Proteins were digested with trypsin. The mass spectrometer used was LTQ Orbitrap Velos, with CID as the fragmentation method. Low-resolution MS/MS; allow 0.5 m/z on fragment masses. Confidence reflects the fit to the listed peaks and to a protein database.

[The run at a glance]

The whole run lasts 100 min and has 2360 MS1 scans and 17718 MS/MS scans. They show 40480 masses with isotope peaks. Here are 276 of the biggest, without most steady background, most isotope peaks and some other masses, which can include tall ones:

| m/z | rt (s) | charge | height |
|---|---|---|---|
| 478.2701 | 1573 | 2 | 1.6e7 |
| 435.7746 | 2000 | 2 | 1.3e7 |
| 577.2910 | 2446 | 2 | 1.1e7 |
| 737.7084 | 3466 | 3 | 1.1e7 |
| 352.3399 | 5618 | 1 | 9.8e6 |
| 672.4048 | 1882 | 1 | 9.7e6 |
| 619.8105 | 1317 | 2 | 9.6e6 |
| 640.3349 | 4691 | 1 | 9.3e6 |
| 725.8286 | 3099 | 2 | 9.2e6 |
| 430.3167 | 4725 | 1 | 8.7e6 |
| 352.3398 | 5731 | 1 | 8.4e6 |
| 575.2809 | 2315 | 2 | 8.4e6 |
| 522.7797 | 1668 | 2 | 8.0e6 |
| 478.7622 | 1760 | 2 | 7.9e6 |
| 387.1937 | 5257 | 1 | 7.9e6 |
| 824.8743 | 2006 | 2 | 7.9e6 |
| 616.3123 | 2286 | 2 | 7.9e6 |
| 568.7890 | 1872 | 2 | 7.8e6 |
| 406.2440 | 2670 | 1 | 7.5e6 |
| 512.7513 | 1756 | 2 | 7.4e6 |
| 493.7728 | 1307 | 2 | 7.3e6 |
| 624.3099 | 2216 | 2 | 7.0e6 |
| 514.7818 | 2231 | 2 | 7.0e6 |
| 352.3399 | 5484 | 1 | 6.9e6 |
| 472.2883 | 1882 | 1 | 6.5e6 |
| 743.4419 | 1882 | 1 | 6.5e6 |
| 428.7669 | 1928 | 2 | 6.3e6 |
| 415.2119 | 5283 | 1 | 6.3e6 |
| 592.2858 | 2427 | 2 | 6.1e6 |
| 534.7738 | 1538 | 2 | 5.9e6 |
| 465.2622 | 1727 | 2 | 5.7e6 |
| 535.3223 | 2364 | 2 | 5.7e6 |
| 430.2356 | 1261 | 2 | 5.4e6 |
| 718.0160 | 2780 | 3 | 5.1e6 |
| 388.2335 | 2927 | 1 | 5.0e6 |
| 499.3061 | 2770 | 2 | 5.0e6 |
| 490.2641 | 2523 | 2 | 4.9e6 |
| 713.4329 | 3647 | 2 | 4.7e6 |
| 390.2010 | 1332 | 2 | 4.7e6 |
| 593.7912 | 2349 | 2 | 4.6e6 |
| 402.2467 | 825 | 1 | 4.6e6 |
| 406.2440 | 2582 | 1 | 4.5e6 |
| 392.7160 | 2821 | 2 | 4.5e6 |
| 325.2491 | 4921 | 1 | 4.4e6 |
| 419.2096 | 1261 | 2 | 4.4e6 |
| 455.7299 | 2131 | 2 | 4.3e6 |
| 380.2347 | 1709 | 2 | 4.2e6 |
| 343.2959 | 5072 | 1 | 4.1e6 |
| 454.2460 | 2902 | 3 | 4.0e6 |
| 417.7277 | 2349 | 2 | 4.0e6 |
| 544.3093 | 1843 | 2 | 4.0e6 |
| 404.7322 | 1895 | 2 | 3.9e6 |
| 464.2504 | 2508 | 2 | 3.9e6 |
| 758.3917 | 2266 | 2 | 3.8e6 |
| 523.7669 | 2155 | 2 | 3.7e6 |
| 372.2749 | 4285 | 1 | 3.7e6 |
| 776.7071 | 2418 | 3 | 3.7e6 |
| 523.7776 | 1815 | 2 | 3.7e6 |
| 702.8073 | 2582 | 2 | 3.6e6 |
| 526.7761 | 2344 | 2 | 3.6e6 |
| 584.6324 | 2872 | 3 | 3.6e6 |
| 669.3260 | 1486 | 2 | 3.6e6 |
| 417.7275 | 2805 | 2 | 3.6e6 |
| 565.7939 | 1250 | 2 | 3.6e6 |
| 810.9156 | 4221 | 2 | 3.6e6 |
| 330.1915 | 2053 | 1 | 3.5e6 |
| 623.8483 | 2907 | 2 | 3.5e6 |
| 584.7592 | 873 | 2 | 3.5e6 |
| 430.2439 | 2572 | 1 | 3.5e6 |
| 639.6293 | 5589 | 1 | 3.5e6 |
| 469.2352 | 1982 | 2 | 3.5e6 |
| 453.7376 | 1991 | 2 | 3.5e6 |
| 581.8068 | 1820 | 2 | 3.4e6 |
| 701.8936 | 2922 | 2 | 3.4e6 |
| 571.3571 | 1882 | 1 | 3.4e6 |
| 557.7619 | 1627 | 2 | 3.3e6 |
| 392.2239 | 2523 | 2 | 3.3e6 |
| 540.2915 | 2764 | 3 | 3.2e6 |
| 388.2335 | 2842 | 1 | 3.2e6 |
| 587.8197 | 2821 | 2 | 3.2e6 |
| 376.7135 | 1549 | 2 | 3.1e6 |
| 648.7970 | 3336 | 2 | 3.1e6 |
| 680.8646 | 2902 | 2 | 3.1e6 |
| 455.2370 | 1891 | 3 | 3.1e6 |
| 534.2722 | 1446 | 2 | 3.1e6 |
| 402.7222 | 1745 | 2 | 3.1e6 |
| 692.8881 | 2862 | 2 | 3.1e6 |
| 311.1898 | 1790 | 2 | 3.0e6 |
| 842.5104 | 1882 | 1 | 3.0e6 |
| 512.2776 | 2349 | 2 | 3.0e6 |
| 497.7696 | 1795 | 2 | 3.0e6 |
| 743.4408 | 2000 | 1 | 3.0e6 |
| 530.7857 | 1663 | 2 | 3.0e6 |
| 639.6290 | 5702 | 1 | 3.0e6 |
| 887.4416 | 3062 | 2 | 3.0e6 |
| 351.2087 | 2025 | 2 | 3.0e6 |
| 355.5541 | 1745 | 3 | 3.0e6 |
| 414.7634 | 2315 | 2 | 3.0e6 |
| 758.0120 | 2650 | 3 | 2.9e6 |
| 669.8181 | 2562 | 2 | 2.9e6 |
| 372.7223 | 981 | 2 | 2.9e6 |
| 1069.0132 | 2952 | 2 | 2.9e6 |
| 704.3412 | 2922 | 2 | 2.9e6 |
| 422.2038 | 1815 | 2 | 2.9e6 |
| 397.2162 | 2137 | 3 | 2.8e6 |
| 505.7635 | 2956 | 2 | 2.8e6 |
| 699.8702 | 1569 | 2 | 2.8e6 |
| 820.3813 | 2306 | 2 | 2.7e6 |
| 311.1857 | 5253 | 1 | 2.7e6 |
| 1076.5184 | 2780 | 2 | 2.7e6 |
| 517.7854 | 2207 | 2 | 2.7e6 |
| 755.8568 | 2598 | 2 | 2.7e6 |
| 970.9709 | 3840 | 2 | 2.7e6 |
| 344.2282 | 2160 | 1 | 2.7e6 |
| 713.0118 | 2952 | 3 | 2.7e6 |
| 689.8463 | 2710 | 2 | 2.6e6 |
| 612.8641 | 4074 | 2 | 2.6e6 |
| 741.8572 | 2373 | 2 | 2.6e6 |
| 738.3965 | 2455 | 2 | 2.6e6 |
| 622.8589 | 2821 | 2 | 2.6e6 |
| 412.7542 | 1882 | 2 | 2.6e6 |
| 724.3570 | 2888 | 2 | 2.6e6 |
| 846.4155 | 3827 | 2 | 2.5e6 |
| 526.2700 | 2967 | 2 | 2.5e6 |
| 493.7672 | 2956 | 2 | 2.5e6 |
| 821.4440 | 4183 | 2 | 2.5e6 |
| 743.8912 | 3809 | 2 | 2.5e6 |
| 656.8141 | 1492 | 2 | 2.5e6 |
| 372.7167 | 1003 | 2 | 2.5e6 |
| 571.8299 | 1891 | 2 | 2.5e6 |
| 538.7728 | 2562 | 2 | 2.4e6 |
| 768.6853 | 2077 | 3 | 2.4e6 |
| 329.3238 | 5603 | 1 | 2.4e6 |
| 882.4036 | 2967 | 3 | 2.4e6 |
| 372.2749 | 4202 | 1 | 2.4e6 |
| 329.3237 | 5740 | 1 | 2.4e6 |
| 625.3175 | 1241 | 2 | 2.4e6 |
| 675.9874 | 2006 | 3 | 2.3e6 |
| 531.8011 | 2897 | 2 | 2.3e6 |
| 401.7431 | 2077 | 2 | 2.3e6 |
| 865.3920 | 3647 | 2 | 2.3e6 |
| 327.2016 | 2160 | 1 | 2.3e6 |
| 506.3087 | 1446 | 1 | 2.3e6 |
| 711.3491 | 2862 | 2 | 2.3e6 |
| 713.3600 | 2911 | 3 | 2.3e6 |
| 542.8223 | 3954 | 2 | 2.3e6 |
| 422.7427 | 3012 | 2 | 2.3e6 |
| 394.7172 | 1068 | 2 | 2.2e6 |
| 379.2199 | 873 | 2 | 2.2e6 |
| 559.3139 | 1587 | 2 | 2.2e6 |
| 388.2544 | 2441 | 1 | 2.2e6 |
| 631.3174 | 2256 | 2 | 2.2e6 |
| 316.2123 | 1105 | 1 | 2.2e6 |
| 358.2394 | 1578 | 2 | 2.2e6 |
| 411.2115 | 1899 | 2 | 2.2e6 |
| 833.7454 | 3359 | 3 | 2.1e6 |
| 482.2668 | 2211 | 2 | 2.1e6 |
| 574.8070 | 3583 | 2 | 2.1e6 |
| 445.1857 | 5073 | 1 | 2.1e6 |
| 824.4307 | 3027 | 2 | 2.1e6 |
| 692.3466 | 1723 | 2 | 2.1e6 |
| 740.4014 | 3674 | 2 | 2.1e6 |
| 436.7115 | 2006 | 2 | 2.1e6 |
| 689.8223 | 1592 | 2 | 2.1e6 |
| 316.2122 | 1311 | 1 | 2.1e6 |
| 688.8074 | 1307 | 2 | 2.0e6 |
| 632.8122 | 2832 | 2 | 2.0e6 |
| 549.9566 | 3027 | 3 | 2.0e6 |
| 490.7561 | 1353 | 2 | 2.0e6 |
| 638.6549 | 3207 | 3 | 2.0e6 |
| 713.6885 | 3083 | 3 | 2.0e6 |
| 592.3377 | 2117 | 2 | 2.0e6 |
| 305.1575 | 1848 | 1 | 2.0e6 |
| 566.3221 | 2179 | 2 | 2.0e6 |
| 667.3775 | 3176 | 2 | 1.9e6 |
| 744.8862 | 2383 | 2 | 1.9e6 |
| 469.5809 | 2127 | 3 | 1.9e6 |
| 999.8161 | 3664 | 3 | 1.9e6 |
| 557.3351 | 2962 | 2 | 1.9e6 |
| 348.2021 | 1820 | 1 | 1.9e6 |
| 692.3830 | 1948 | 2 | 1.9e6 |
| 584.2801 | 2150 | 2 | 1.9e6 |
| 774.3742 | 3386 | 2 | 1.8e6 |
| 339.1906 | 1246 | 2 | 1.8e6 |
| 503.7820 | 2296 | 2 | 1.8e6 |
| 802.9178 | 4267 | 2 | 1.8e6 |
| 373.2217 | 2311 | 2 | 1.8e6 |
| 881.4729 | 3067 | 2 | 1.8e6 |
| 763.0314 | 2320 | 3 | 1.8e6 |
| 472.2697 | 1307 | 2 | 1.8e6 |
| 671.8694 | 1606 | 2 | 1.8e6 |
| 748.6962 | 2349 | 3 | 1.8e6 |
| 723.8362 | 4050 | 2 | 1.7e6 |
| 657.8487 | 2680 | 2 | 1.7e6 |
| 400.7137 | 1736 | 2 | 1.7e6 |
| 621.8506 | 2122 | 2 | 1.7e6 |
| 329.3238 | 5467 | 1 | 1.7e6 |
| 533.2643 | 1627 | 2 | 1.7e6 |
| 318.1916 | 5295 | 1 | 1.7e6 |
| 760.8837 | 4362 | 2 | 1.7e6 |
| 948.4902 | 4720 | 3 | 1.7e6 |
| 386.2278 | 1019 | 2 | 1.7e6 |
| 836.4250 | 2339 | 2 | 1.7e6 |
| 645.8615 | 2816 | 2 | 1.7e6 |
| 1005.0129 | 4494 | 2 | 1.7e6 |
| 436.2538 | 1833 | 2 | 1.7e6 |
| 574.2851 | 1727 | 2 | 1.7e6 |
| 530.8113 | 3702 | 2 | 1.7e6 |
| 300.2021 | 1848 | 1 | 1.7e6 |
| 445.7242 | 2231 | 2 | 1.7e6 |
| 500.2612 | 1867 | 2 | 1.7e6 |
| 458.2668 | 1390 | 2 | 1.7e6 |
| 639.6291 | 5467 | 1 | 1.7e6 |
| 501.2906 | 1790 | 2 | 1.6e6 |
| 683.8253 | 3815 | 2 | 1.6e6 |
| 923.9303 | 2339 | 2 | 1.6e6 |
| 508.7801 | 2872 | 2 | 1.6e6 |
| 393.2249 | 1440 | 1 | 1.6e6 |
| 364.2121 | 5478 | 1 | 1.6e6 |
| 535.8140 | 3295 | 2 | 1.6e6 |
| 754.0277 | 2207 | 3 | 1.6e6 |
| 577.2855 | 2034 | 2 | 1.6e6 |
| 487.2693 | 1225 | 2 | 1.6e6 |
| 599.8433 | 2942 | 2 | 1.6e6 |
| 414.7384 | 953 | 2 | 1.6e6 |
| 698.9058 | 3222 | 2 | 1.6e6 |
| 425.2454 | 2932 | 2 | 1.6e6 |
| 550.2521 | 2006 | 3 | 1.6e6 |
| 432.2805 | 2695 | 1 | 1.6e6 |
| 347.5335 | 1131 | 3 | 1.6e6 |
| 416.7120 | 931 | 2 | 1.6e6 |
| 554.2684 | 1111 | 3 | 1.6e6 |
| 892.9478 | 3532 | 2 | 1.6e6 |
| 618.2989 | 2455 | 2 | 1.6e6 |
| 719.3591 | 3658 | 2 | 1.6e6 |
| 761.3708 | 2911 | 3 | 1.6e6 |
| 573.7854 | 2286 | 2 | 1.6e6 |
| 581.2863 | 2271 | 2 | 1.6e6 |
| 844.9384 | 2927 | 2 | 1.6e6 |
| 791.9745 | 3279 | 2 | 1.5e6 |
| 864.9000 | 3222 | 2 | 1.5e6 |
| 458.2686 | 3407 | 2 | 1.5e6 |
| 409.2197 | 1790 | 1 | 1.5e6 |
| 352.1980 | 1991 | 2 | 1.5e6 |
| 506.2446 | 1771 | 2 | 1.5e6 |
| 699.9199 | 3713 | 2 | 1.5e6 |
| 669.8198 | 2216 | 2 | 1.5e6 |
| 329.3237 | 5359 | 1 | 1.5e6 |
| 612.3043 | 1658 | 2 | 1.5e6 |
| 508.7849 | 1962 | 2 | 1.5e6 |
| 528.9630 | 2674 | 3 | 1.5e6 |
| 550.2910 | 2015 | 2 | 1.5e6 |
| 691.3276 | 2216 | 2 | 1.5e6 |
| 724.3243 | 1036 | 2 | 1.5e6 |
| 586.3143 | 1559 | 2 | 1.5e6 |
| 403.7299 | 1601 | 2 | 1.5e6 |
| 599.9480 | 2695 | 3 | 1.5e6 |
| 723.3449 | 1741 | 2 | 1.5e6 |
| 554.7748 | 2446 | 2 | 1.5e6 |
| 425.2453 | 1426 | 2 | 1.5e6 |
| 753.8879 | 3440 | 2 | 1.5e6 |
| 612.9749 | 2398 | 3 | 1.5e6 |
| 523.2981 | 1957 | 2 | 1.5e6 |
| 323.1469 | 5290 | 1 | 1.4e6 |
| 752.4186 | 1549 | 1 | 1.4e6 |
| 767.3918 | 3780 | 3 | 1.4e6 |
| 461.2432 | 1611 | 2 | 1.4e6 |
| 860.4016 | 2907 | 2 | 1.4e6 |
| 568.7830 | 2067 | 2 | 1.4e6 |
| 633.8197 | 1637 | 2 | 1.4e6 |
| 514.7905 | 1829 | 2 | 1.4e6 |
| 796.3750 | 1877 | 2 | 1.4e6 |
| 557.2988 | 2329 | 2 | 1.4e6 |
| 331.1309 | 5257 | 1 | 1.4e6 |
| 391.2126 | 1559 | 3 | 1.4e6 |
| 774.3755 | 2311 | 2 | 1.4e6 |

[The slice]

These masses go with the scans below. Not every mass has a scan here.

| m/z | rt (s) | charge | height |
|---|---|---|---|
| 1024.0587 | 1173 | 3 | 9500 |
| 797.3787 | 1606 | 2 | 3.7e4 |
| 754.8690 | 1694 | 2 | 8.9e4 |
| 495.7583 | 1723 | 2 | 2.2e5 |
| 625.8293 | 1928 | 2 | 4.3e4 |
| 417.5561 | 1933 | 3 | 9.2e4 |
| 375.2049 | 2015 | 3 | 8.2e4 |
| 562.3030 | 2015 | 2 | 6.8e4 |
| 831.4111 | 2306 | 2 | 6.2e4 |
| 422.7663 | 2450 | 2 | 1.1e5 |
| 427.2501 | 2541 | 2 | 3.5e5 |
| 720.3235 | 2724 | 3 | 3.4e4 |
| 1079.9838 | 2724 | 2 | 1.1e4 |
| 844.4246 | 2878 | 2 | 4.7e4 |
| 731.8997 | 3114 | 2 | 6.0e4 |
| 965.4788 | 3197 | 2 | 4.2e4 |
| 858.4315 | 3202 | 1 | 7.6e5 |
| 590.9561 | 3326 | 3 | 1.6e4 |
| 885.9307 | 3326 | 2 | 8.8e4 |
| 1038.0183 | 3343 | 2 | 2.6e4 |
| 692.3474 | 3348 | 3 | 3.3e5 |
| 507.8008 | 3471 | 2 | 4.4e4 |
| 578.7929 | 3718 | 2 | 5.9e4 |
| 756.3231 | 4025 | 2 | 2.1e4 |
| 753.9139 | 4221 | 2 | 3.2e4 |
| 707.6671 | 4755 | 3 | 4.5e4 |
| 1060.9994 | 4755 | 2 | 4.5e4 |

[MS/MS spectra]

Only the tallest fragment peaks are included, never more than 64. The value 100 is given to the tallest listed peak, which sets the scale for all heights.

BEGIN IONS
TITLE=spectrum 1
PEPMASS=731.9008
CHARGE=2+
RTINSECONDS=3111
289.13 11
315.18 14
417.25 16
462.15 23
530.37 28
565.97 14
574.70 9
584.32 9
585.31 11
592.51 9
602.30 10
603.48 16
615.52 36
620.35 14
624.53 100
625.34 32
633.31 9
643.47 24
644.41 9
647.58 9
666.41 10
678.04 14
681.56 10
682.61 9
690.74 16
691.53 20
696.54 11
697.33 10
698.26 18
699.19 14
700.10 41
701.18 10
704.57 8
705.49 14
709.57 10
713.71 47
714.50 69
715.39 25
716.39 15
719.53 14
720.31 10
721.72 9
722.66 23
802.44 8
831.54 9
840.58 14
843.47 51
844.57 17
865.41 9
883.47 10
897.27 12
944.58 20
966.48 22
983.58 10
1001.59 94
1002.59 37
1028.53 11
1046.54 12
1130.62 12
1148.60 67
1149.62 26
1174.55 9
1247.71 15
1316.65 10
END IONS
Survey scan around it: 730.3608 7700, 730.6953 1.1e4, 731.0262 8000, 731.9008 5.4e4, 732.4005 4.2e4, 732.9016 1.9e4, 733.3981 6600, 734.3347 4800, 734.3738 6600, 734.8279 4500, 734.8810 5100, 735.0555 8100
Identified fragments: y3 (289.13) | y4 (417.25) | y5 (530.37) | y6 (643.47) | y8 (843.47) | y9 (944.58) | y10 (1001.59) | y11 (1148.60) | y12 (1247.71) | y12^2 (624.53) | y13^2 (681.56) | b3 (315.18) | b4 (462.15) | b6 (620.35) | b10 (1046.54) | b11 (1174.55) | b13 (1316.65) | y10-H2O (983.58) | y11-H2O (1130.62) | y12-H2O^2 (615.52) | b6-H2O (602.30) | b8-H2O (802.44) | b10-H2O (1028.53) | y6 M+1 (644.41) | y8 M+1 (844.57) | y10 M+1 (1002.59) | y11 M+1 (1149.62)
Best hit: TNVM(ox)GTLSLLQAAK (high)

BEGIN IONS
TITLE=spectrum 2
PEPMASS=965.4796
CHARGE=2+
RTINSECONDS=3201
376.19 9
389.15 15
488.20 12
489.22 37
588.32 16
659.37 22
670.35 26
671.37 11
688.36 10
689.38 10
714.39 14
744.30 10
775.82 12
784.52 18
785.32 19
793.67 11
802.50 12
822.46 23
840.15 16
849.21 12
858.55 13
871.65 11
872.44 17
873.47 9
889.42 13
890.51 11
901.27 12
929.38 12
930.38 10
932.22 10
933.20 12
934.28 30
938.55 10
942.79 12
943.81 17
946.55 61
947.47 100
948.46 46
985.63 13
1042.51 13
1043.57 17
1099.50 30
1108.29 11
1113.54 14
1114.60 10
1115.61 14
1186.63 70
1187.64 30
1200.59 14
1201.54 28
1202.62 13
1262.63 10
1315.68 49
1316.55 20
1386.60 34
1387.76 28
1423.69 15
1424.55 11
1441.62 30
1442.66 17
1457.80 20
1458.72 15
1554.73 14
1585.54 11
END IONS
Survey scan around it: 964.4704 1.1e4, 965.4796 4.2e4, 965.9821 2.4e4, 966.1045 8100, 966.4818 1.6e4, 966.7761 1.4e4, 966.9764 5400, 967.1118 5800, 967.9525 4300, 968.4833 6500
Identified fragments: y3 (376.19) | y4 (489.22) | y5 (588.32) | y6 (659.37) | y7 (822.46) | y8 (985.63) | y9 (1099.50) | y10 (1186.63) | y11 (1315.68) | y12 (1386.60) | y13 (1457.80) | y14 (1585.54) | y14^2 (793.67) | b8 (744.30) | b11 (1108.29) | b14 (1441.62) | b15 (1554.73) | b14-H2O (1423.69) | y10 M+1 (1187.64) | y11 M+1 (1316.55) | y12 M+1 (1387.76) | b14 M+1 (1442.66) | y13 M+1 (1458.72)
Best hit: GTSVQAAESNYYAVLTQK (high)

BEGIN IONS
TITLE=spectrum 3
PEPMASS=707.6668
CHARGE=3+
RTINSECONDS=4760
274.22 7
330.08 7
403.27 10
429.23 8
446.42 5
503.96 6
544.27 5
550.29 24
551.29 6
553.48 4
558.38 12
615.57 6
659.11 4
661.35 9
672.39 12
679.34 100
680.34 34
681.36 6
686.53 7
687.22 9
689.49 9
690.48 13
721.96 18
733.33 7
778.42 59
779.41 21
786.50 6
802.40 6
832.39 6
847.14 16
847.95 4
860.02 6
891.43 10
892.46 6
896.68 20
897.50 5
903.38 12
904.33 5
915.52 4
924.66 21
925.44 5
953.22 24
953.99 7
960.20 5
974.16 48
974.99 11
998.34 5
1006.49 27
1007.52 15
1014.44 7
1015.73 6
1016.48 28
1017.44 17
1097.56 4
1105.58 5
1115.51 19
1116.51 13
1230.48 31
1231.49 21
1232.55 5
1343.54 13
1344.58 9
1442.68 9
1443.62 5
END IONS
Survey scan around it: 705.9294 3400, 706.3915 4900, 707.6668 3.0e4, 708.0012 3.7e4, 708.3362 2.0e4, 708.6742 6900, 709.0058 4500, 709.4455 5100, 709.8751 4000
Identified fragments: y2 (274.22) | y3 (403.27) | y4 (550.29) | y5 (679.34) | y6 (778.42) | y7 (891.43) | y7^2 (446.42) | y8 (1006.49) | y8^2 (503.96) | y9 (1105.58) | y9^2 (553.48) | y14^2 (847.14) | y15^2 (896.68) | y16^2 (953.22) | b4 (429.23) | b5 (544.27) | b8 (903.38) | b9 (1016.48) | b10 (1115.51) | b10^2 (558.38) | b11 (1230.48) | b12 (1343.54) | b12^2 (672.39) | b13 (1442.68) | b13^2 (721.96) | b14^2 (786.50) | b15^2 (860.02) | b16^2 (924.66) | b17^2 (974.16) | y5-H2O (661.35) | b10-H2O (1097.56) | b16-H2O^2 (915.52) | y4 M+1 (551.29) | y5 M+1 (680.34) | y6 M+1 (779.41) | y7 M+1 (892.46) | b8 M+1 (904.33) | y8 M+1 (1007.52) | b9 M+1 (1017.44) | b10 M+1 (1116.51) | b11 M+1 (1231.49) | b12 M+1 (1344.58) | b13 M+1 (1443.62)
Best hit: TDLVDDDELVDLVEM(ox)EVR (high)

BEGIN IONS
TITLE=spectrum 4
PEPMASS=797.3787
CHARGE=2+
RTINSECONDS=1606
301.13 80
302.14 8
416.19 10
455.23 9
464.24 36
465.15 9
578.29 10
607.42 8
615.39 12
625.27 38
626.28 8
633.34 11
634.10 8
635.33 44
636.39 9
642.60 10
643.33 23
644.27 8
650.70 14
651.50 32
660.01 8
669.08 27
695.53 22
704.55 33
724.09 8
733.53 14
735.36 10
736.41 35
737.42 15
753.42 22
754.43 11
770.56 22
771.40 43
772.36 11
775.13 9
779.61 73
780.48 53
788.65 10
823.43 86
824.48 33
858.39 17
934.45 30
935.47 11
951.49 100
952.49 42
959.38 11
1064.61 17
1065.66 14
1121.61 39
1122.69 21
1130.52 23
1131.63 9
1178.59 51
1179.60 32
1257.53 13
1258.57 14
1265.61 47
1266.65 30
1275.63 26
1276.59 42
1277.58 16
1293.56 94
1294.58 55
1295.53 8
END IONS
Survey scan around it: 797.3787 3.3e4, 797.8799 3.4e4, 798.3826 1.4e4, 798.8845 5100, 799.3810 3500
Identified fragments: y3 (301.13) | y4 (464.24) | y5 (578.29) | y6 (635.33) | y7 (736.41) | y8 (823.43) | y9 (951.49) | y10 (1064.61) | y11 (1121.61) | y12 (1178.59) | y13 (1265.61) | y13^2 (633.34) | y14^2 (669.08) | y15^2 (704.55) | b5 (416.19) | b8 (643.33) | b9 (771.40) | b10 (858.39) | b11 (959.38) | b13 (1130.52) | b14 (1293.56) | y9-NH3 (934.45) | y14-H2O^2 (660.01) | y15-H2O^2 (695.53) | b6-H2O (455.23) | b8-H2O (625.27) | b9-H2O (753.42) | b14-H2O (1275.63) | b14-NH3 (1276.59) | precursor-H2O^2 (788.65) | y4 M+1 (465.15) | y6 M+1 (636.39) | b8 M+1 (644.27) | y7 M+1 (737.42) | b9-H2O M+1 (754.43) | b9 M+1 (772.36) | y8 M+1 (824.48) | y9-NH3 M+1 (935.47) | y9 M+1 (952.49) | y10 M+1 (1065.66) | y11 M+1 (1122.69) | b13 M+1 (1131.63) | y12 M+1 (1179.60) | y13 M+1 (1266.65) | b14-NH3 M+1 (1277.58) | b14 M+1 (1294.58)
Best hit: GEAASGGIQSTGNYPGK (high)

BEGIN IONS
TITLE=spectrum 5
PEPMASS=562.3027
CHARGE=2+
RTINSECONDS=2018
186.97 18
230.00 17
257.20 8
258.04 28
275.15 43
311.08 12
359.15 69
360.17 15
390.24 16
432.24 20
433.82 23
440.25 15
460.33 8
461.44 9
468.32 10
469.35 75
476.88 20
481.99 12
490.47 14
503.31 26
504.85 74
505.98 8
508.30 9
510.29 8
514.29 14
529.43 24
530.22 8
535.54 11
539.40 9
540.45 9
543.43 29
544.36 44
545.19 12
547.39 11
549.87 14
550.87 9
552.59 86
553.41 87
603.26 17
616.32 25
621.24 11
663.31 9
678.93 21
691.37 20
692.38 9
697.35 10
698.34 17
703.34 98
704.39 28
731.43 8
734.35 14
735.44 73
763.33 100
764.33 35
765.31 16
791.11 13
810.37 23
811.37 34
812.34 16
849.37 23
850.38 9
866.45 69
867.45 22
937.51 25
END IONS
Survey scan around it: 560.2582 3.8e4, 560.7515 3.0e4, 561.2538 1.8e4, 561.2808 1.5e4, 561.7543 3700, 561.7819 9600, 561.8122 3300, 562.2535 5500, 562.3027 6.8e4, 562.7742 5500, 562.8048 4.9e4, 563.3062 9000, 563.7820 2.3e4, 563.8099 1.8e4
Identified fragments: y2 (275.15) | y3 (390.24) | y4 (503.31) | y5 (616.32) | y6 (703.34) | y7 (866.45) | y7^2 (433.82) | y8 (937.51) | y8^2 (469.35) | y9^2 (504.85) | b2 (186.97) | b3 (258.04) | b5 (508.30) | b6 (621.24) | b7 (734.35) | b8 (849.37) | y2-H2O (257.20) | b6-H2O (603.26) | a3 (230.00) | precursor-H2O^2 (553.41) | y6 M+1 (704.39) | b8 M+1 (850.38) | y7 M+1 (867.45)
Best hit: DAAYSIIDKK (high)

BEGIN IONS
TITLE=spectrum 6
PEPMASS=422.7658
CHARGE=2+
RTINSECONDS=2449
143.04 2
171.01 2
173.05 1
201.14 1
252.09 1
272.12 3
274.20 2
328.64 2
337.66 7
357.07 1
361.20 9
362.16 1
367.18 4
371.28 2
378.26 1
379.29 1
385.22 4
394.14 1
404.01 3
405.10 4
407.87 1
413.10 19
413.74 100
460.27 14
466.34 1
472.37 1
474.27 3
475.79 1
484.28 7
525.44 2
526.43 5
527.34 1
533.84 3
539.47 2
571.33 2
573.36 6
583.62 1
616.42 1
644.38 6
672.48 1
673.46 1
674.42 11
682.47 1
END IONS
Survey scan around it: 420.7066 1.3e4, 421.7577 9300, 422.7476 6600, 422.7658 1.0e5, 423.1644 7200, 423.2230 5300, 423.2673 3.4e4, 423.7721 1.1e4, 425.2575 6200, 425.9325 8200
Identified fragments: y2 (274.20) | y3 (361.20) | y4 (460.27) | y5 (573.36) | y6 (674.42) | y6^2 (337.66) | b3 (272.12) | b4 (385.22) | b5 (484.28) | b6 (571.33) | y6-H2O^2 (328.64) | b4-H2O (367.18) | precursor-H2O^2 (413.74) | y3 M+1 (362.16)
Best hit: GLTLVSVR (fairly high)

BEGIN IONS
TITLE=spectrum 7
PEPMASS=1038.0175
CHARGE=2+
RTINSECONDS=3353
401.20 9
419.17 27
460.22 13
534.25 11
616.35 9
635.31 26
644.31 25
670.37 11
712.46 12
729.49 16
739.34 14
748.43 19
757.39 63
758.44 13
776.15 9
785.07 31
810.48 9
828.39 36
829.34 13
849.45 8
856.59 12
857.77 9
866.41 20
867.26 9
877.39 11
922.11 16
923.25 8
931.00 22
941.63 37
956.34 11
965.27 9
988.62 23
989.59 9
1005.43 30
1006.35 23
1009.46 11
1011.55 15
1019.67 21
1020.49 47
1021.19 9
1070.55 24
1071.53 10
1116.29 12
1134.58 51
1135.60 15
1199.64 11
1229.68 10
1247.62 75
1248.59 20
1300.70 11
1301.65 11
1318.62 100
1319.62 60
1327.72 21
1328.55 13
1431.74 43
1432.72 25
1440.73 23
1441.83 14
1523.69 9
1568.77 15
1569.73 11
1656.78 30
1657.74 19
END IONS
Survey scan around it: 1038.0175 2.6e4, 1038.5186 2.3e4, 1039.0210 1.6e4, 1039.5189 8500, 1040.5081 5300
Identified fragments: y4 (419.17) | y5 (534.25) | y6 (635.31) | y7 (748.43) | y8 (877.39) | y9 (1005.43) | y10 (1134.58) | y11 (1247.62) | y12 (1318.62) | y13 (1431.74) | y14 (1568.77) | y14^2 (785.07) | y15^2 (866.41) | y16^2 (931.00) | b5 (644.31) | b6 (757.39) | b7 (828.39) | b8 (941.63) | b9 (1070.55) | b11 (1327.72) | b12 (1440.73) | b14 (1656.78) | y4-H2O (401.20) | y12-NH3 (1301.65) | b6-H2O (739.34) | b7-H2O (810.48) | b13-H2O (1523.69) | a5 (616.35) | a6 (729.49) | b6 M+1 (758.44) | b7 M+1 (829.34) | y9 M+1 (1006.35) | b9 M+1 (1071.53) | y10 M+1 (1135.60) | y11 M+1 (1248.59) | y12 M+1 (1319.62) | b11 M+1 (1328.55) | y13 M+1 (1432.72) | b12 M+1 (1441.83) | y14 M+1 (1569.73) | b14 M+1 (1657.74)
Best hit: LTEYHLALEQELTDGTNK (high)

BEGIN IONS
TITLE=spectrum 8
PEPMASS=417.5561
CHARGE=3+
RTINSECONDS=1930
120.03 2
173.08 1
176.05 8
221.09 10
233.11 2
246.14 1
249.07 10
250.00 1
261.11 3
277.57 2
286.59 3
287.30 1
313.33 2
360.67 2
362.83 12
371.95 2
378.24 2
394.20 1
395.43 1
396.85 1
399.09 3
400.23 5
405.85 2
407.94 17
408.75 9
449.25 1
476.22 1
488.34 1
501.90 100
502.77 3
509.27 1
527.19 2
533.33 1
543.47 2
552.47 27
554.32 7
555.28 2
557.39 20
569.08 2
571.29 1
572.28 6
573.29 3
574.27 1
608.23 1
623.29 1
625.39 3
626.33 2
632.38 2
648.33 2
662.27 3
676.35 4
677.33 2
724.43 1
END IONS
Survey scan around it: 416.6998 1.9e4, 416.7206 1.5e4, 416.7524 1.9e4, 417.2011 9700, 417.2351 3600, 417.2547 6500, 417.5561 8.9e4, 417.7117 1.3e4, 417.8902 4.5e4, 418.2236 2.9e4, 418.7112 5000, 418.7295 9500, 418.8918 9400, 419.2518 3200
Identified fragments: y5 (554.32) | y6 (625.39) | y6^2 (313.33) | y7^2 (362.83) | y9^2 (501.90) | y10^2 (552.47) | b2 (249.07) | b4 (527.19) | a2 (221.09) | y5 M+1 (555.28)
Best hit: FTYDVAPRPGK (fairly high)

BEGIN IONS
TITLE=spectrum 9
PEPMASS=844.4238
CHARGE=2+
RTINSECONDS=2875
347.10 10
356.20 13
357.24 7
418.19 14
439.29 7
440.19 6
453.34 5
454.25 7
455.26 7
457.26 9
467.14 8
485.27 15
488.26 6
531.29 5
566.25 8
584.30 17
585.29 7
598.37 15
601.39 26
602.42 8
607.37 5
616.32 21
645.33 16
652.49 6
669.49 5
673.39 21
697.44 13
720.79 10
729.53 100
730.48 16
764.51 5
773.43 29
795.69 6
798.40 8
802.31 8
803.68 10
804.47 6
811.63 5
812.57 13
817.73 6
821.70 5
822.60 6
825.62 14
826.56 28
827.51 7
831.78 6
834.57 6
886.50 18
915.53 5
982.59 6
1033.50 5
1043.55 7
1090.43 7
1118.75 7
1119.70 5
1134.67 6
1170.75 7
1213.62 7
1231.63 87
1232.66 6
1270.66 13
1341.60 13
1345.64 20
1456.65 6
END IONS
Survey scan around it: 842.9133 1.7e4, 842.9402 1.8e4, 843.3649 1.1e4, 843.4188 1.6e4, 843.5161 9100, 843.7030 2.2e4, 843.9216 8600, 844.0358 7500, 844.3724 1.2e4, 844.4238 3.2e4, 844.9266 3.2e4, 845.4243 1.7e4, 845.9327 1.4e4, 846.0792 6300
Identified fragments: y3 (347.10) | y4 (418.19) | y5 (531.29) | y6 (645.33) | y7 (773.43) | y8 (886.50) | y9 (1033.50) | y10 (1134.67) | y11 (1231.63) | y11^2 (616.32) | y12 (1345.64) | y12^2 (673.39) | y13^2 (729.53) | b5 (457.26) | b8 (802.31) | b9 (915.53) | b10 (1043.55) | b12 (1270.66) | b13 (1341.60) | b14 (1456.65) | y11-H2O (1213.62) | b5-H2O (439.29) | y11 M+1 (1232.66)
Best hit: AASLNPTM(ox)IQNIAN(deam)GR (high)

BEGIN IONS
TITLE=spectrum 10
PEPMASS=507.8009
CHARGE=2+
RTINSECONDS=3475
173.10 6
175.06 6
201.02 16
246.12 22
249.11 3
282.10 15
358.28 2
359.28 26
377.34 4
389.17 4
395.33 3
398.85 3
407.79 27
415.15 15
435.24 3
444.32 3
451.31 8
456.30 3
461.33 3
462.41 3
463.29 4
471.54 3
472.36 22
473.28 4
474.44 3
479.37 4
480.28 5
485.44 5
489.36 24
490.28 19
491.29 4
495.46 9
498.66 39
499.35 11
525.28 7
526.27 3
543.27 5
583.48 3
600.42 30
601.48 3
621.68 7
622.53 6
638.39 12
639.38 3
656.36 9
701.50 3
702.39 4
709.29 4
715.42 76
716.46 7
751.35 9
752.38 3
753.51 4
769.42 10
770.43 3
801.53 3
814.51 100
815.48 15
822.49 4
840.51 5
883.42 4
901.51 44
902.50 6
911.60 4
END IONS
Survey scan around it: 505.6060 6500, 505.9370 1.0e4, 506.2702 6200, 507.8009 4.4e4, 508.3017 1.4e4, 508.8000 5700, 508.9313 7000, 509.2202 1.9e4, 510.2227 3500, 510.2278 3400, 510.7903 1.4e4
Identified fragments: y1 (175.06) | y2 (246.12) | y3 (359.28) | y4 (472.36) | y5 (600.42) | y6 (715.42) | y7 (814.51) | y7^2 (407.79) | y8 (901.51) | y8^2 (451.31) | b2 (201.02) | b4 (415.15) | b5 (543.27) | b6 (656.36) | b7 (769.42) | b8 (840.51) | y8-H2O (883.42) | b3-H2O (282.10) | b5-H2O (525.28) | b6-H2O (638.39) | b7-H2O (751.35) | b8-H2O (822.49) | a2 (173.10) | precursor-H2O^2 (498.66) | y4 M+1 (473.28) | y5 M+1 (601.48) | y6 M+1 (716.46) | b7 M+1 (770.43) | y7 M+1 (815.48) | y8 M+1 (902.50)
Best hit: ISVDQLLAR (high)

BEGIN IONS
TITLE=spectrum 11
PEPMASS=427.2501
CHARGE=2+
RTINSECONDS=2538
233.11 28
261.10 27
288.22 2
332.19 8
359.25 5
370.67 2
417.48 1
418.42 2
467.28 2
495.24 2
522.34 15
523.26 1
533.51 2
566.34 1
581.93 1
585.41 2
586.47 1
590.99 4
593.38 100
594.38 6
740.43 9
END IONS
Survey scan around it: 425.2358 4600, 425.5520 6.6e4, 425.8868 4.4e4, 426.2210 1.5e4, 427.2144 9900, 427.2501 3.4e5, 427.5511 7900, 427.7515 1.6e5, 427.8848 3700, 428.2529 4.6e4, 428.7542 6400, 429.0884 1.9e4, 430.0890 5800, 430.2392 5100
Identified fragments: y2 (288.22) | y3 (359.25) | y4 (522.34) | y5 (593.38) | y6 (740.43) | y6^2 (370.67) | b2 (261.10) | b3 (332.19) | b4 (495.24) | b5 (566.34) | a2 (233.11) | y4 M+1 (523.26) | y5 M+1 (594.38)
Best hit: IFAYAIR (high)

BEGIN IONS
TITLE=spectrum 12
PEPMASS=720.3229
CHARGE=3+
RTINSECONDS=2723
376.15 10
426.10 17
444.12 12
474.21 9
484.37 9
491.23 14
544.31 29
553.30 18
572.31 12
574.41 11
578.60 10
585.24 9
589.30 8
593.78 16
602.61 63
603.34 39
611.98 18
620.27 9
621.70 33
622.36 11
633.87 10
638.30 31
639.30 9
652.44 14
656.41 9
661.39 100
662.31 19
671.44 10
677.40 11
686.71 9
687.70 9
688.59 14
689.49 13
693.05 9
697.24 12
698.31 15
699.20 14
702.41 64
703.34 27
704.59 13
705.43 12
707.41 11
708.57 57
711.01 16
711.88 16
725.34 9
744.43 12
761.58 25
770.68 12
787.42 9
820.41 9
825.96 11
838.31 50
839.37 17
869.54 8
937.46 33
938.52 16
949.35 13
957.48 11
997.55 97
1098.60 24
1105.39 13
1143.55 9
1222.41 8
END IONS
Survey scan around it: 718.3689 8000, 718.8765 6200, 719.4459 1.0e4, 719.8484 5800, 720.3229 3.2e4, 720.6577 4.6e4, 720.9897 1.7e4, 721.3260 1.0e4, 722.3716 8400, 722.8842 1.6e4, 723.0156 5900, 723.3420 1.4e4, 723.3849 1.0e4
Identified fragments: y3 (376.15) | y4 (491.23) | y5 (638.30) | y6 (725.34) | y7 (838.31) | y8 (937.46) | y14^2 (770.68) | b5 (620.27) | b7 (820.41) | b11 (1222.41) | b11^2 (611.98) | b12^2 (661.39) | b17^2 (949.35) | b4-H2O or y4-NH3 (474.21) | b10-H2O^2 or y10-H2O^2 (553.30) | b14^2 or y14-H2O^2 (761.58) | y5 M+1 (639.30) | y7 M+1 (839.37) | y8 M+1 (938.52)
Best hit: EM(ox)QSQISDTSVVLSM(ox)DNSR (fairly high)

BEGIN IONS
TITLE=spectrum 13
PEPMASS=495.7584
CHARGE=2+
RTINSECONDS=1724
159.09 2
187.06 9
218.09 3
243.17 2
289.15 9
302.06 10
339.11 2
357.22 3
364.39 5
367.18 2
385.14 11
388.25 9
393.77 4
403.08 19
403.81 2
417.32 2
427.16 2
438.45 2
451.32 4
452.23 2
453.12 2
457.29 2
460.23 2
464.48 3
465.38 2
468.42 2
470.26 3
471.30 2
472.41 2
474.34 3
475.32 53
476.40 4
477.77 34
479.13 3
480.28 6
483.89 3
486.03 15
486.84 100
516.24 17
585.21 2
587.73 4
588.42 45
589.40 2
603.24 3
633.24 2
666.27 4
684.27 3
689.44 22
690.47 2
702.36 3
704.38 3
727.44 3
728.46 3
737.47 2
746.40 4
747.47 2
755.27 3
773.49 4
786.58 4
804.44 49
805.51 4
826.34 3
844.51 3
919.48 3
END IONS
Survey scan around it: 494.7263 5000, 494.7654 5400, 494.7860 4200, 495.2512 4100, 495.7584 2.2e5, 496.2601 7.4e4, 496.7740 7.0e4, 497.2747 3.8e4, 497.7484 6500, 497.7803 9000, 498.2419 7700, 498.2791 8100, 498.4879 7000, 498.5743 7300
Identified fragments: y2 (218.09) | y3 (289.15) | y4 (388.25) | y5 (475.32) | y6 (588.42) | y7 (689.44) | y8 (804.44) | y9 (919.48) | y9^2 (460.23) | b2 (187.06) | b3 (302.06) | b4 (403.08) | b5 (516.24) | b6 (603.24) | b7 (702.36) | b8 (773.49) | b9 (844.51) | y5-H2O (457.29) | b4-H2O (385.14) | b6-H2O (585.21) | b7-H2O (684.27) | b8-H2O (755.27) | b9-H2O (826.34) | a2 (159.09) | precursor-H2O^2 (486.84) | y5 M+1 (476.40) | y6 M+1 (589.40) | y7 M+1 (690.47) | y8 M+1 (805.51)
Best hit: ADDTLSVAAK (high)

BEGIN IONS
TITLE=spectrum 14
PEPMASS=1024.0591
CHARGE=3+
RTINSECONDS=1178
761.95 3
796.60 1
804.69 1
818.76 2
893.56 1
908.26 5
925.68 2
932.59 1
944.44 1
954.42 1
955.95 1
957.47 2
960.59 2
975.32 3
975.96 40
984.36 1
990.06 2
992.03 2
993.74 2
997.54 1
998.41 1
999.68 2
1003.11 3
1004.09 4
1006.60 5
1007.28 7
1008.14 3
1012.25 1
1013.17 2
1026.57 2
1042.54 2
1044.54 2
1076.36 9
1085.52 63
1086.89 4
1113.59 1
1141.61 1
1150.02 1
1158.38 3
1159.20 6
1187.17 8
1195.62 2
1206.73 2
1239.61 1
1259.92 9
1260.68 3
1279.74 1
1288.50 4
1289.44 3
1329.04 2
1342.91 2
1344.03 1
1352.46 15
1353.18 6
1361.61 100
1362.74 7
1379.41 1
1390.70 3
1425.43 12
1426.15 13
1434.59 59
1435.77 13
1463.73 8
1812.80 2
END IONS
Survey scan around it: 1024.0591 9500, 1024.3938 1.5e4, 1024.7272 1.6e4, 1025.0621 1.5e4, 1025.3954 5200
Identified fragments: nothing assigned
Best hit: not identified

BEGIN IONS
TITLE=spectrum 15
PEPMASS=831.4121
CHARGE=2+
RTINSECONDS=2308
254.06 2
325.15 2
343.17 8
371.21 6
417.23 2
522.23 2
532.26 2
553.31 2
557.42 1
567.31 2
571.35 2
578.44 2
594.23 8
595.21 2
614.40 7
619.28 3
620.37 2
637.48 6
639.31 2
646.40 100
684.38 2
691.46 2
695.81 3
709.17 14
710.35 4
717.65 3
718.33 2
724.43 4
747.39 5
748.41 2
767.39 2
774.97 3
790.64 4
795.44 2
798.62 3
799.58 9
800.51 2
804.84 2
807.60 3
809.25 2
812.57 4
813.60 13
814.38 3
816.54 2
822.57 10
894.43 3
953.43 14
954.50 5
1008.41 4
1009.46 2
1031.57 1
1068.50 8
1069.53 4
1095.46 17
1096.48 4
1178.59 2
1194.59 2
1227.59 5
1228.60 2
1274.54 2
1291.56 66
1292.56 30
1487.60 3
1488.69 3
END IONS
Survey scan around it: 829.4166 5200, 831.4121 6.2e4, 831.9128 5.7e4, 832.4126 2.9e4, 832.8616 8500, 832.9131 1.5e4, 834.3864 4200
Identified fragments: y3 (417.23) | y4 (532.26) | y5 (619.28) | y7 (747.39) | y8 (894.43) | y9 (1008.41) | y10 (1095.46) | y11 (1194.59) | y12 (1291.56) | y12^2 (646.40) | y13^2 (695.81) | y14^2 (724.43) | y15^2 (774.97) | b4 (371.21) | b6 (567.31) | b15 (1487.60) | b3-H2O (254.06) | b13-H2O (1227.59) | a4 (343.17) | precursor-H2O^2 (822.57) | y5 M+1 (620.37) | y7 M+1 (748.41) | y9 M+1 (1009.46) | y10 M+1 (1096.48) | y12 M+1 (1292.56) | b15 M+1 (1488.69)
Best hit: LTGVPVSNM(ox)GASDIER (high)

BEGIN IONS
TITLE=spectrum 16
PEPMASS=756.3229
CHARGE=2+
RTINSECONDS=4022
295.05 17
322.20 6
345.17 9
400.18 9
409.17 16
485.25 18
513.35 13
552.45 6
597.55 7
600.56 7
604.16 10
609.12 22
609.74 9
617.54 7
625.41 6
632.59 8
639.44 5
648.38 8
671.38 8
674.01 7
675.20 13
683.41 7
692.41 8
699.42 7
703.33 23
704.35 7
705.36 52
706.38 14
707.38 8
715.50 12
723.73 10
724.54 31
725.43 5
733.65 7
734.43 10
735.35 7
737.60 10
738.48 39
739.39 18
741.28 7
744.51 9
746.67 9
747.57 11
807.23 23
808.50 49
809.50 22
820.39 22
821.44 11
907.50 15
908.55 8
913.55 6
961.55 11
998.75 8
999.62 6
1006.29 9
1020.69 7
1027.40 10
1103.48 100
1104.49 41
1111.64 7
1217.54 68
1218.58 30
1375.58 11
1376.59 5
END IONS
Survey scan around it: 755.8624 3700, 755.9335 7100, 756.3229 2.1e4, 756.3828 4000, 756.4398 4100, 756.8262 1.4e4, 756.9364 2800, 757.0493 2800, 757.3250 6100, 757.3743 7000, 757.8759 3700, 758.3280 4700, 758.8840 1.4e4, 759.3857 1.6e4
Identified fragments: y2 (322.20) | y3 (485.25) | y4 (648.38) | y5 (705.36) | y6 (820.39) | y8 (1103.48) | y8^2 (552.45) | y9 (1217.54) | y9^2 (609.74) | b2 (295.05) | b3 (409.17) | b5 (692.41) | b6 (807.23) | b8 (1027.40) | b5-NH3 (675.20) | precursor-H2O^2 (747.57) | y5 M+1 (706.38) | y6 M+1 (821.44) | y8 M+1 (1104.49) | y9 M+1 (1218.58)
Best hit: FM(ox)NPWDGYYFR (high)

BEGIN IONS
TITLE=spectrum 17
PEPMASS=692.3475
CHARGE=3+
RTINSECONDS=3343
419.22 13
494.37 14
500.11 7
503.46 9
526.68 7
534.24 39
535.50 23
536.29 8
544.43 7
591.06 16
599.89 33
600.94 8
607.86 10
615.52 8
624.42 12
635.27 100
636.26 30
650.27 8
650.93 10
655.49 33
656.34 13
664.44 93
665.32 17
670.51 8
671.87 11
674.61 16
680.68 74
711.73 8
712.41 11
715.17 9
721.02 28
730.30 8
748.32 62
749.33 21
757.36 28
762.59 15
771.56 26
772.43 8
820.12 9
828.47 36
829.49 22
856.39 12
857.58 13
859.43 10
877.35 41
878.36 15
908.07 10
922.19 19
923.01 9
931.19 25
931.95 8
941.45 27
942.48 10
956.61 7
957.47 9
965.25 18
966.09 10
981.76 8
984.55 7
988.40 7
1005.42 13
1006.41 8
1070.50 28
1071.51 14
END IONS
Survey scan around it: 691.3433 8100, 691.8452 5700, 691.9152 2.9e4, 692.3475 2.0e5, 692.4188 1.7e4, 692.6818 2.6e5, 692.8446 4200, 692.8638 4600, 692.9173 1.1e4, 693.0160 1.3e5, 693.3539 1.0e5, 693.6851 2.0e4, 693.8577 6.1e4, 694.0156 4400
The same neutral mass as scan 7, at another charge and at about the same time. The peaks in common include that scan's b9, y4, y5, y6, y7, y8, y9 and y16^2.
Identified fragments: y4 (419.22) | y5 (534.24) | y6 (635.27) | y7 (748.32) | y8 (877.35) | y9 (1005.42) | y9^2 (503.46) | y11^2 (624.42) | y16^2 (931.19) | b6 (757.36) | b7 (828.47) | b8 (941.45) | b9 (1070.50) | b10^2 (599.89) | b11^2 (664.44) | b12^2 (721.02) | b13^2 (771.56) | b16^2 (908.07) | y7-H2O (730.30) | y8-H2O (859.43) | y9-NH3 (988.40) | b9-H2O^2 (526.68) | b11-H2O^2 (655.49) | b15^2 or y15-H2O^2 (857.58) | y6 M+1 (636.26) | y7 M+1 (749.33) | b7 M+1 (829.49) | y8 M+1 (878.36) | b8 M+1 (942.48) | y9 M+1 (1006.41) | b9 M+1 (1071.51)
Best hit: LTEYHLALEQELTDGTNK (high)

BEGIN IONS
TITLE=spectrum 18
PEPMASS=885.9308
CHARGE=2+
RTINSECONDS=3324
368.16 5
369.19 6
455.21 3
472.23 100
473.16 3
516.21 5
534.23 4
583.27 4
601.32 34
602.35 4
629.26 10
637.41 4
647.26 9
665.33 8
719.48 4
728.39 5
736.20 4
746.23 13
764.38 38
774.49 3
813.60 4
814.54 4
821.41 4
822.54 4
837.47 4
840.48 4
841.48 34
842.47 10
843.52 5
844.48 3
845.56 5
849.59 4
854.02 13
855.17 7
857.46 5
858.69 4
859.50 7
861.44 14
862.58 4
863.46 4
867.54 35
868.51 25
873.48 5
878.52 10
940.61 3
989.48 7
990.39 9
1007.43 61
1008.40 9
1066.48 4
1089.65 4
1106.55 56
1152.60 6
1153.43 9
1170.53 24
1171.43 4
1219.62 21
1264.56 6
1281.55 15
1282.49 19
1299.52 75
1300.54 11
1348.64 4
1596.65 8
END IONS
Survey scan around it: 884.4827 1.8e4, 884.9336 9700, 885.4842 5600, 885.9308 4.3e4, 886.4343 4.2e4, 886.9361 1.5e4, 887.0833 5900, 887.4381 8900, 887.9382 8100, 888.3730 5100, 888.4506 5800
Identified fragments: y4 (472.23) | y5 (601.32) | y7 (878.52) | y8 (1007.43) | y9 (1106.55) | y10 (1219.62) | y11 (1348.64) | y14^2 (857.46) | b6 (665.33) | b10 (1170.53) | b11 (1299.52) | b14 (1596.65) | y4-NH3 (455.21) | y5-H2O (583.27) | y7-NH3 (861.44) | b5-H2O (534.23) | b6-H2O (647.26) | b9-NH3 (990.39) | b10-H2O (1152.60) | b10-NH3 (1153.43) | b11-H2O (1281.55) | b11-NH3 (1282.49) | a6 (637.41) | b7-H2O or y6-H2O (746.23) | y6 or b7 (764.38) | y4 M+1 (473.16) | y5 M+1 (602.35) | y7-NH3 M+1 (862.58) | y8 M+1 (1008.40) | b10 M+1 (1171.43) | b11 M+1 (1300.54)
Best hit: GYTTEIVENYEPSLR (high)

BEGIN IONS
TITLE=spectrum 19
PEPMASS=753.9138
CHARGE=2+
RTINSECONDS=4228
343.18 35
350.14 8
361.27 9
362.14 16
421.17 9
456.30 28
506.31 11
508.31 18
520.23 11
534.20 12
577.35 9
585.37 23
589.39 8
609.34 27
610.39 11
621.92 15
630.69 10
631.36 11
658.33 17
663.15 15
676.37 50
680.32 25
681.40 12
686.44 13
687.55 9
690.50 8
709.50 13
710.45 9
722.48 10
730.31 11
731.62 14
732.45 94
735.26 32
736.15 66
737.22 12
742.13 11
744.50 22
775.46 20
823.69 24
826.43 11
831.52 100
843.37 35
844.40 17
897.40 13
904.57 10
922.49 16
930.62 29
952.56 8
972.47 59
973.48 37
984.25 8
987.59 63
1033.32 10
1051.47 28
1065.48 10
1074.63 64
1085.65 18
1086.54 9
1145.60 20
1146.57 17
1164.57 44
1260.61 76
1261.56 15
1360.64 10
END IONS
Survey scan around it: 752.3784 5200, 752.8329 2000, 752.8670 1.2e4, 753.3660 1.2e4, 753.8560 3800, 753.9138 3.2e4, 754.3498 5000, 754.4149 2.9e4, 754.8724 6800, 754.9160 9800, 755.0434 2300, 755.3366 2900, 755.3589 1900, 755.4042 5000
Identified fragments: y3 (343.18) | y4 (456.30) | y5 (585.37) | y6 (732.45) | y7 (831.52) | y8 (930.62) | y9 (987.59) | y10 (1074.63) | y11 (1145.60) | y12 (1260.61) | b3 (362.14) | b5 (520.23) | b6 (577.35) | b7 (676.37) | b8 (775.46) | b9 (922.49) | b10 (1051.47) | b11 (1164.57) | b13 (1360.64) | b7-H2O (658.33)
Best hit: FVDASGVVFELPVK (high)

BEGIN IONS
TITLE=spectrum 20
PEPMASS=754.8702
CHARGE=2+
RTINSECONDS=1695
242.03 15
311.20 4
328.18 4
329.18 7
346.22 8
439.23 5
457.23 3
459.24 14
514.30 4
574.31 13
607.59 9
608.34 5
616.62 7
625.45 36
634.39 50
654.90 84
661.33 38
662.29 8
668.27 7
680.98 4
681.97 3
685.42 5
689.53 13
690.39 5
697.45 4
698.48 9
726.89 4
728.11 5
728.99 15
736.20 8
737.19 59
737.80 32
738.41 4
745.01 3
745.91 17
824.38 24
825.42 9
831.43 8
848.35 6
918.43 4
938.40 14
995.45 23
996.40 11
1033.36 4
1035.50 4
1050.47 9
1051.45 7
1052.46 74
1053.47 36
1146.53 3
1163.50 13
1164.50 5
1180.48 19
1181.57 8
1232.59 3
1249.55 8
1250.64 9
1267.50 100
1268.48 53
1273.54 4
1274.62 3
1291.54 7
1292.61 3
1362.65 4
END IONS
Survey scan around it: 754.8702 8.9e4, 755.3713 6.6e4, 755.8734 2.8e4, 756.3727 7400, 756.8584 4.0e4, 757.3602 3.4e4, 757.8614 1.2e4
Identified fragments: y3 (346.22) | y4 (459.24) | y5 (574.31) | y6 (661.33) | y7 (824.38) | y8 (938.40) | y9 (995.45) | y10 (1052.46) | y11 (1180.48) | y12 (1267.50) | y12^2 (634.39) | y13^2 (698.48) | b2 (242.03) | b4 (457.23) | b5 (514.30) | b7 (685.42) | b8 (848.35) | b10 (1050.47) | b11 (1163.50) | b12 (1291.54) | b13 (1362.65) | y3-H2O (328.18) | y10-NH3 (1035.50) | y12-H2O (1249.55) | y12-H2O^2 (625.45) | y13-H2O^2 (689.53) | b3-H2O (311.20) | b4-H2O (439.23) | b7-NH3 (668.27) | b8-NH3 (831.43) | b9-NH3 (918.43) | b10-NH3 (1033.36) | b11-NH3 (1146.53) | b12-H2O (1273.54) | precursor-H2O^2 (745.91) | y6 M+1 (662.29) | y7 M+1 (825.42) | y9 M+1 (996.40) | b10 M+1 (1051.45) | y10 M+1 (1053.47) | b11 M+1 (1164.50) | y11 M+1 (1181.57) | y12 M+1 (1268.48) | b12 M+1 (1292.61)
Best hit: LQSQGGNYSDLQAK (high)

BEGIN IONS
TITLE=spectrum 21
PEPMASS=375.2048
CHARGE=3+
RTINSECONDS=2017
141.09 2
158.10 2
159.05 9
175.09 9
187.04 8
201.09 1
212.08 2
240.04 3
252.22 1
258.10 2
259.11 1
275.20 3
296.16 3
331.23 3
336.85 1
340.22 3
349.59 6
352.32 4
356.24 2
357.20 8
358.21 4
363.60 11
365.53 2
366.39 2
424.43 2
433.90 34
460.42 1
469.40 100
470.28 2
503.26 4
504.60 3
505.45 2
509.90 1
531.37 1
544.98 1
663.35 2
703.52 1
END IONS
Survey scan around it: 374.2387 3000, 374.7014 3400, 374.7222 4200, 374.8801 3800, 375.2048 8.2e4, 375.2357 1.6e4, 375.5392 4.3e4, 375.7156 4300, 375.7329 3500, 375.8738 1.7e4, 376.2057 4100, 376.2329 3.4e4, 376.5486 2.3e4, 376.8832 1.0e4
The same neutral mass as scan 5, at another charge and at about the same time. The peaks in common include scan 5's b2, y2, y4, y7^2 and y8^2.
Identified fragments: y2 (275.20) | y4 (503.26) | y6^2 (352.32) | y7^2 (433.90) | y8^2 (469.40) | b2 (187.04) | b3-H2O (240.04) | a2 (159.05)
Best hit: DAAYSIIDKK (high)

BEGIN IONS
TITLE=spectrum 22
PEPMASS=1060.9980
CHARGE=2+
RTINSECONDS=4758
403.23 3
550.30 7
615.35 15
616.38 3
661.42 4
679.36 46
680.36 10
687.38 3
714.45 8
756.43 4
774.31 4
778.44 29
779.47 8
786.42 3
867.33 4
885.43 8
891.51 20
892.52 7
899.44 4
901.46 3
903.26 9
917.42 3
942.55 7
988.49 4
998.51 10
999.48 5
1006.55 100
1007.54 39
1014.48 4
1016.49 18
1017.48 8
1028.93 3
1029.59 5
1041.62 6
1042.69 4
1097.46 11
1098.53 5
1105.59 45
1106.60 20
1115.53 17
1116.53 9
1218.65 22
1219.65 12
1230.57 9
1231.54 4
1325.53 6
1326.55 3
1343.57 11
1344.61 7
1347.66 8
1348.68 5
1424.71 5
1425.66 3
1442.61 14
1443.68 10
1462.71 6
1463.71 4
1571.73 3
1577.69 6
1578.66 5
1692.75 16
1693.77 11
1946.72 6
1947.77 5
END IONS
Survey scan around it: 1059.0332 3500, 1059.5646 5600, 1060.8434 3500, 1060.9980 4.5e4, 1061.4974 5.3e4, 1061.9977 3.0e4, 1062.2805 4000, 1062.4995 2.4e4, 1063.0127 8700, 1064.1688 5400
The same neutral mass as scan 3, in a different charge state and at about the same time. Recurring here: scan 3's b13, y3, y4, y5, y6, y7, y8 and y9.
Identified fragments: y3 (403.23) | y4 (550.30) | y5 (679.36) | y6 (778.44) | y7 (891.51) | y8 (1006.55) | y9 (1105.59) | y10 (1218.65) | y11 (1347.66) | y12 (1462.71) | y13 (1577.69) | y14 (1692.75) | b7 (774.31) | b8 (903.26) | b9 (1016.49) | b10 (1115.53) | b11 (1230.57) | b12 (1343.57) | b13 (1442.61) | b14 (1571.73) | y5-H2O (661.42) | b7-H2O (756.43) | b8-H2O (885.43) | b9-H2O (998.51) | b10-H2O (1097.46) | b12-H2O (1325.53) | b13-H2O (1424.71) | y5 M+1 (680.36) | y6 M+1 (779.47) | y7 M+1 (892.52) | y8 M+1 (1007.54) | b9 M+1 (1017.48) | y9 M+1 (1106.60) | b10 M+1 (1116.53) | y10 M+1 (1219.65) | b11 M+1 (1231.54) | b12-H2O M+1 (1326.55) | b12 M+1 (1344.61) | y11 M+1 (1348.68) | b13-H2O M+1 (1425.66) | b13 M+1 (1443.68) | y12 M+1 (1463.71) | y13 M+1 (1578.66) | y14 M+1 (1693.77)
Best hit: TDLVDDDELVDLVEM(ox)EVR (high)

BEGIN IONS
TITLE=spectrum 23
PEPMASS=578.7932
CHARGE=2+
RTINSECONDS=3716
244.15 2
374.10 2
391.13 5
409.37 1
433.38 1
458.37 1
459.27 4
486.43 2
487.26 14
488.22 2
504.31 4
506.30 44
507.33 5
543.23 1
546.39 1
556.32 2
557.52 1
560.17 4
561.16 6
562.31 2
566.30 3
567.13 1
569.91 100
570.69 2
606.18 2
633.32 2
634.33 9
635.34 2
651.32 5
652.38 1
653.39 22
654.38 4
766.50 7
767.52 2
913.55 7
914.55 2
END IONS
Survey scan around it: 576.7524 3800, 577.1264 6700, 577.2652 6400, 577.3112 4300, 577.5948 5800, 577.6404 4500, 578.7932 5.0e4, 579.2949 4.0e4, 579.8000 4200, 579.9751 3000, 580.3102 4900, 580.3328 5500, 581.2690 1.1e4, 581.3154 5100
Identified fragments: y4 (506.30) | y5 (653.39) | y6 (766.50) | y7 (913.55) | b3 (391.13) | b4 (504.31) | b5 (651.32) | b4-H2O (486.43) | b4-NH3 (487.26) | b5-H2O (633.32) | b5-NH3 (634.33) | precursor-H2O^2 (569.91) | b4-NH3 M+1 (488.22) | y4 M+1 (507.33) | b5 M+1 (652.38) | y5 M+1 (654.38) | y6 M+1 (767.52) | y7 M+1 (914.55)
Best hit: QDFLFPAYR (high)

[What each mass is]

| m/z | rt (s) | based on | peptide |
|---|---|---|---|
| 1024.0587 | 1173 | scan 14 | unknown |
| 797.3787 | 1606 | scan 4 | GEAASGGIQSTGNYPGK |
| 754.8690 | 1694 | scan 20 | LQSQGGNYSDLQAK |
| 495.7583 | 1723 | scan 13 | ADDTLSVAAK |
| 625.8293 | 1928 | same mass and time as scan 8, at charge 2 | FTYDVAPRPGK |
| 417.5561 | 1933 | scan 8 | FTYDVAPRPGK |
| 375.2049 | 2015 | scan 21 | DAAYSIIDKK |
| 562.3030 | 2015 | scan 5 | DAAYSIIDKK |
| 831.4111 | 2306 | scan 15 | LTGVPVSNM(ox)GASDIER |
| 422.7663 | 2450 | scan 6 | GLTLVSVR |
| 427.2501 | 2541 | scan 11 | IFAYAIR |
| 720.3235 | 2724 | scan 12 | EM(ox)QSQISDTSVVLSM(ox)DNSR |
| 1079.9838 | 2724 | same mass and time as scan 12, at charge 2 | EM(ox)QSQISDTSVVLSM(ox)DNSR |
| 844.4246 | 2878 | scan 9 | AASLNPTM(ox)IQNIAN(deam)GR |
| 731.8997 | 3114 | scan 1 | TNVM(ox)GTLSLLQAAK |
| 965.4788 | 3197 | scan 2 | GTSVQAAESNYYAVLTQK |
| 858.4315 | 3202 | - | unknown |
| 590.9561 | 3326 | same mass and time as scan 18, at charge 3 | GYTTEIVENYEPSLR |
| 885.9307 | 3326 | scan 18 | GYTTEIVENYEPSLR |
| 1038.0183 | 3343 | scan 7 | LTEYHLALEQELTDGTNK |
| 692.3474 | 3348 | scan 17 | LTEYHLALEQELTDGTNK |
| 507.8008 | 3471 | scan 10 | ISVDQLLAR |
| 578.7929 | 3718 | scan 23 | QDFLFPAYR |
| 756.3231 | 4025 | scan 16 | FM(ox)NPWDGYYFR |
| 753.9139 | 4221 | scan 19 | FVDASGVVFELPVK |
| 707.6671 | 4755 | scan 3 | TDLVDDDELVDLVEM(ox)EVR |
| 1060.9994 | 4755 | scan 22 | TDLVDDDELVDLVEM(ox)EVR |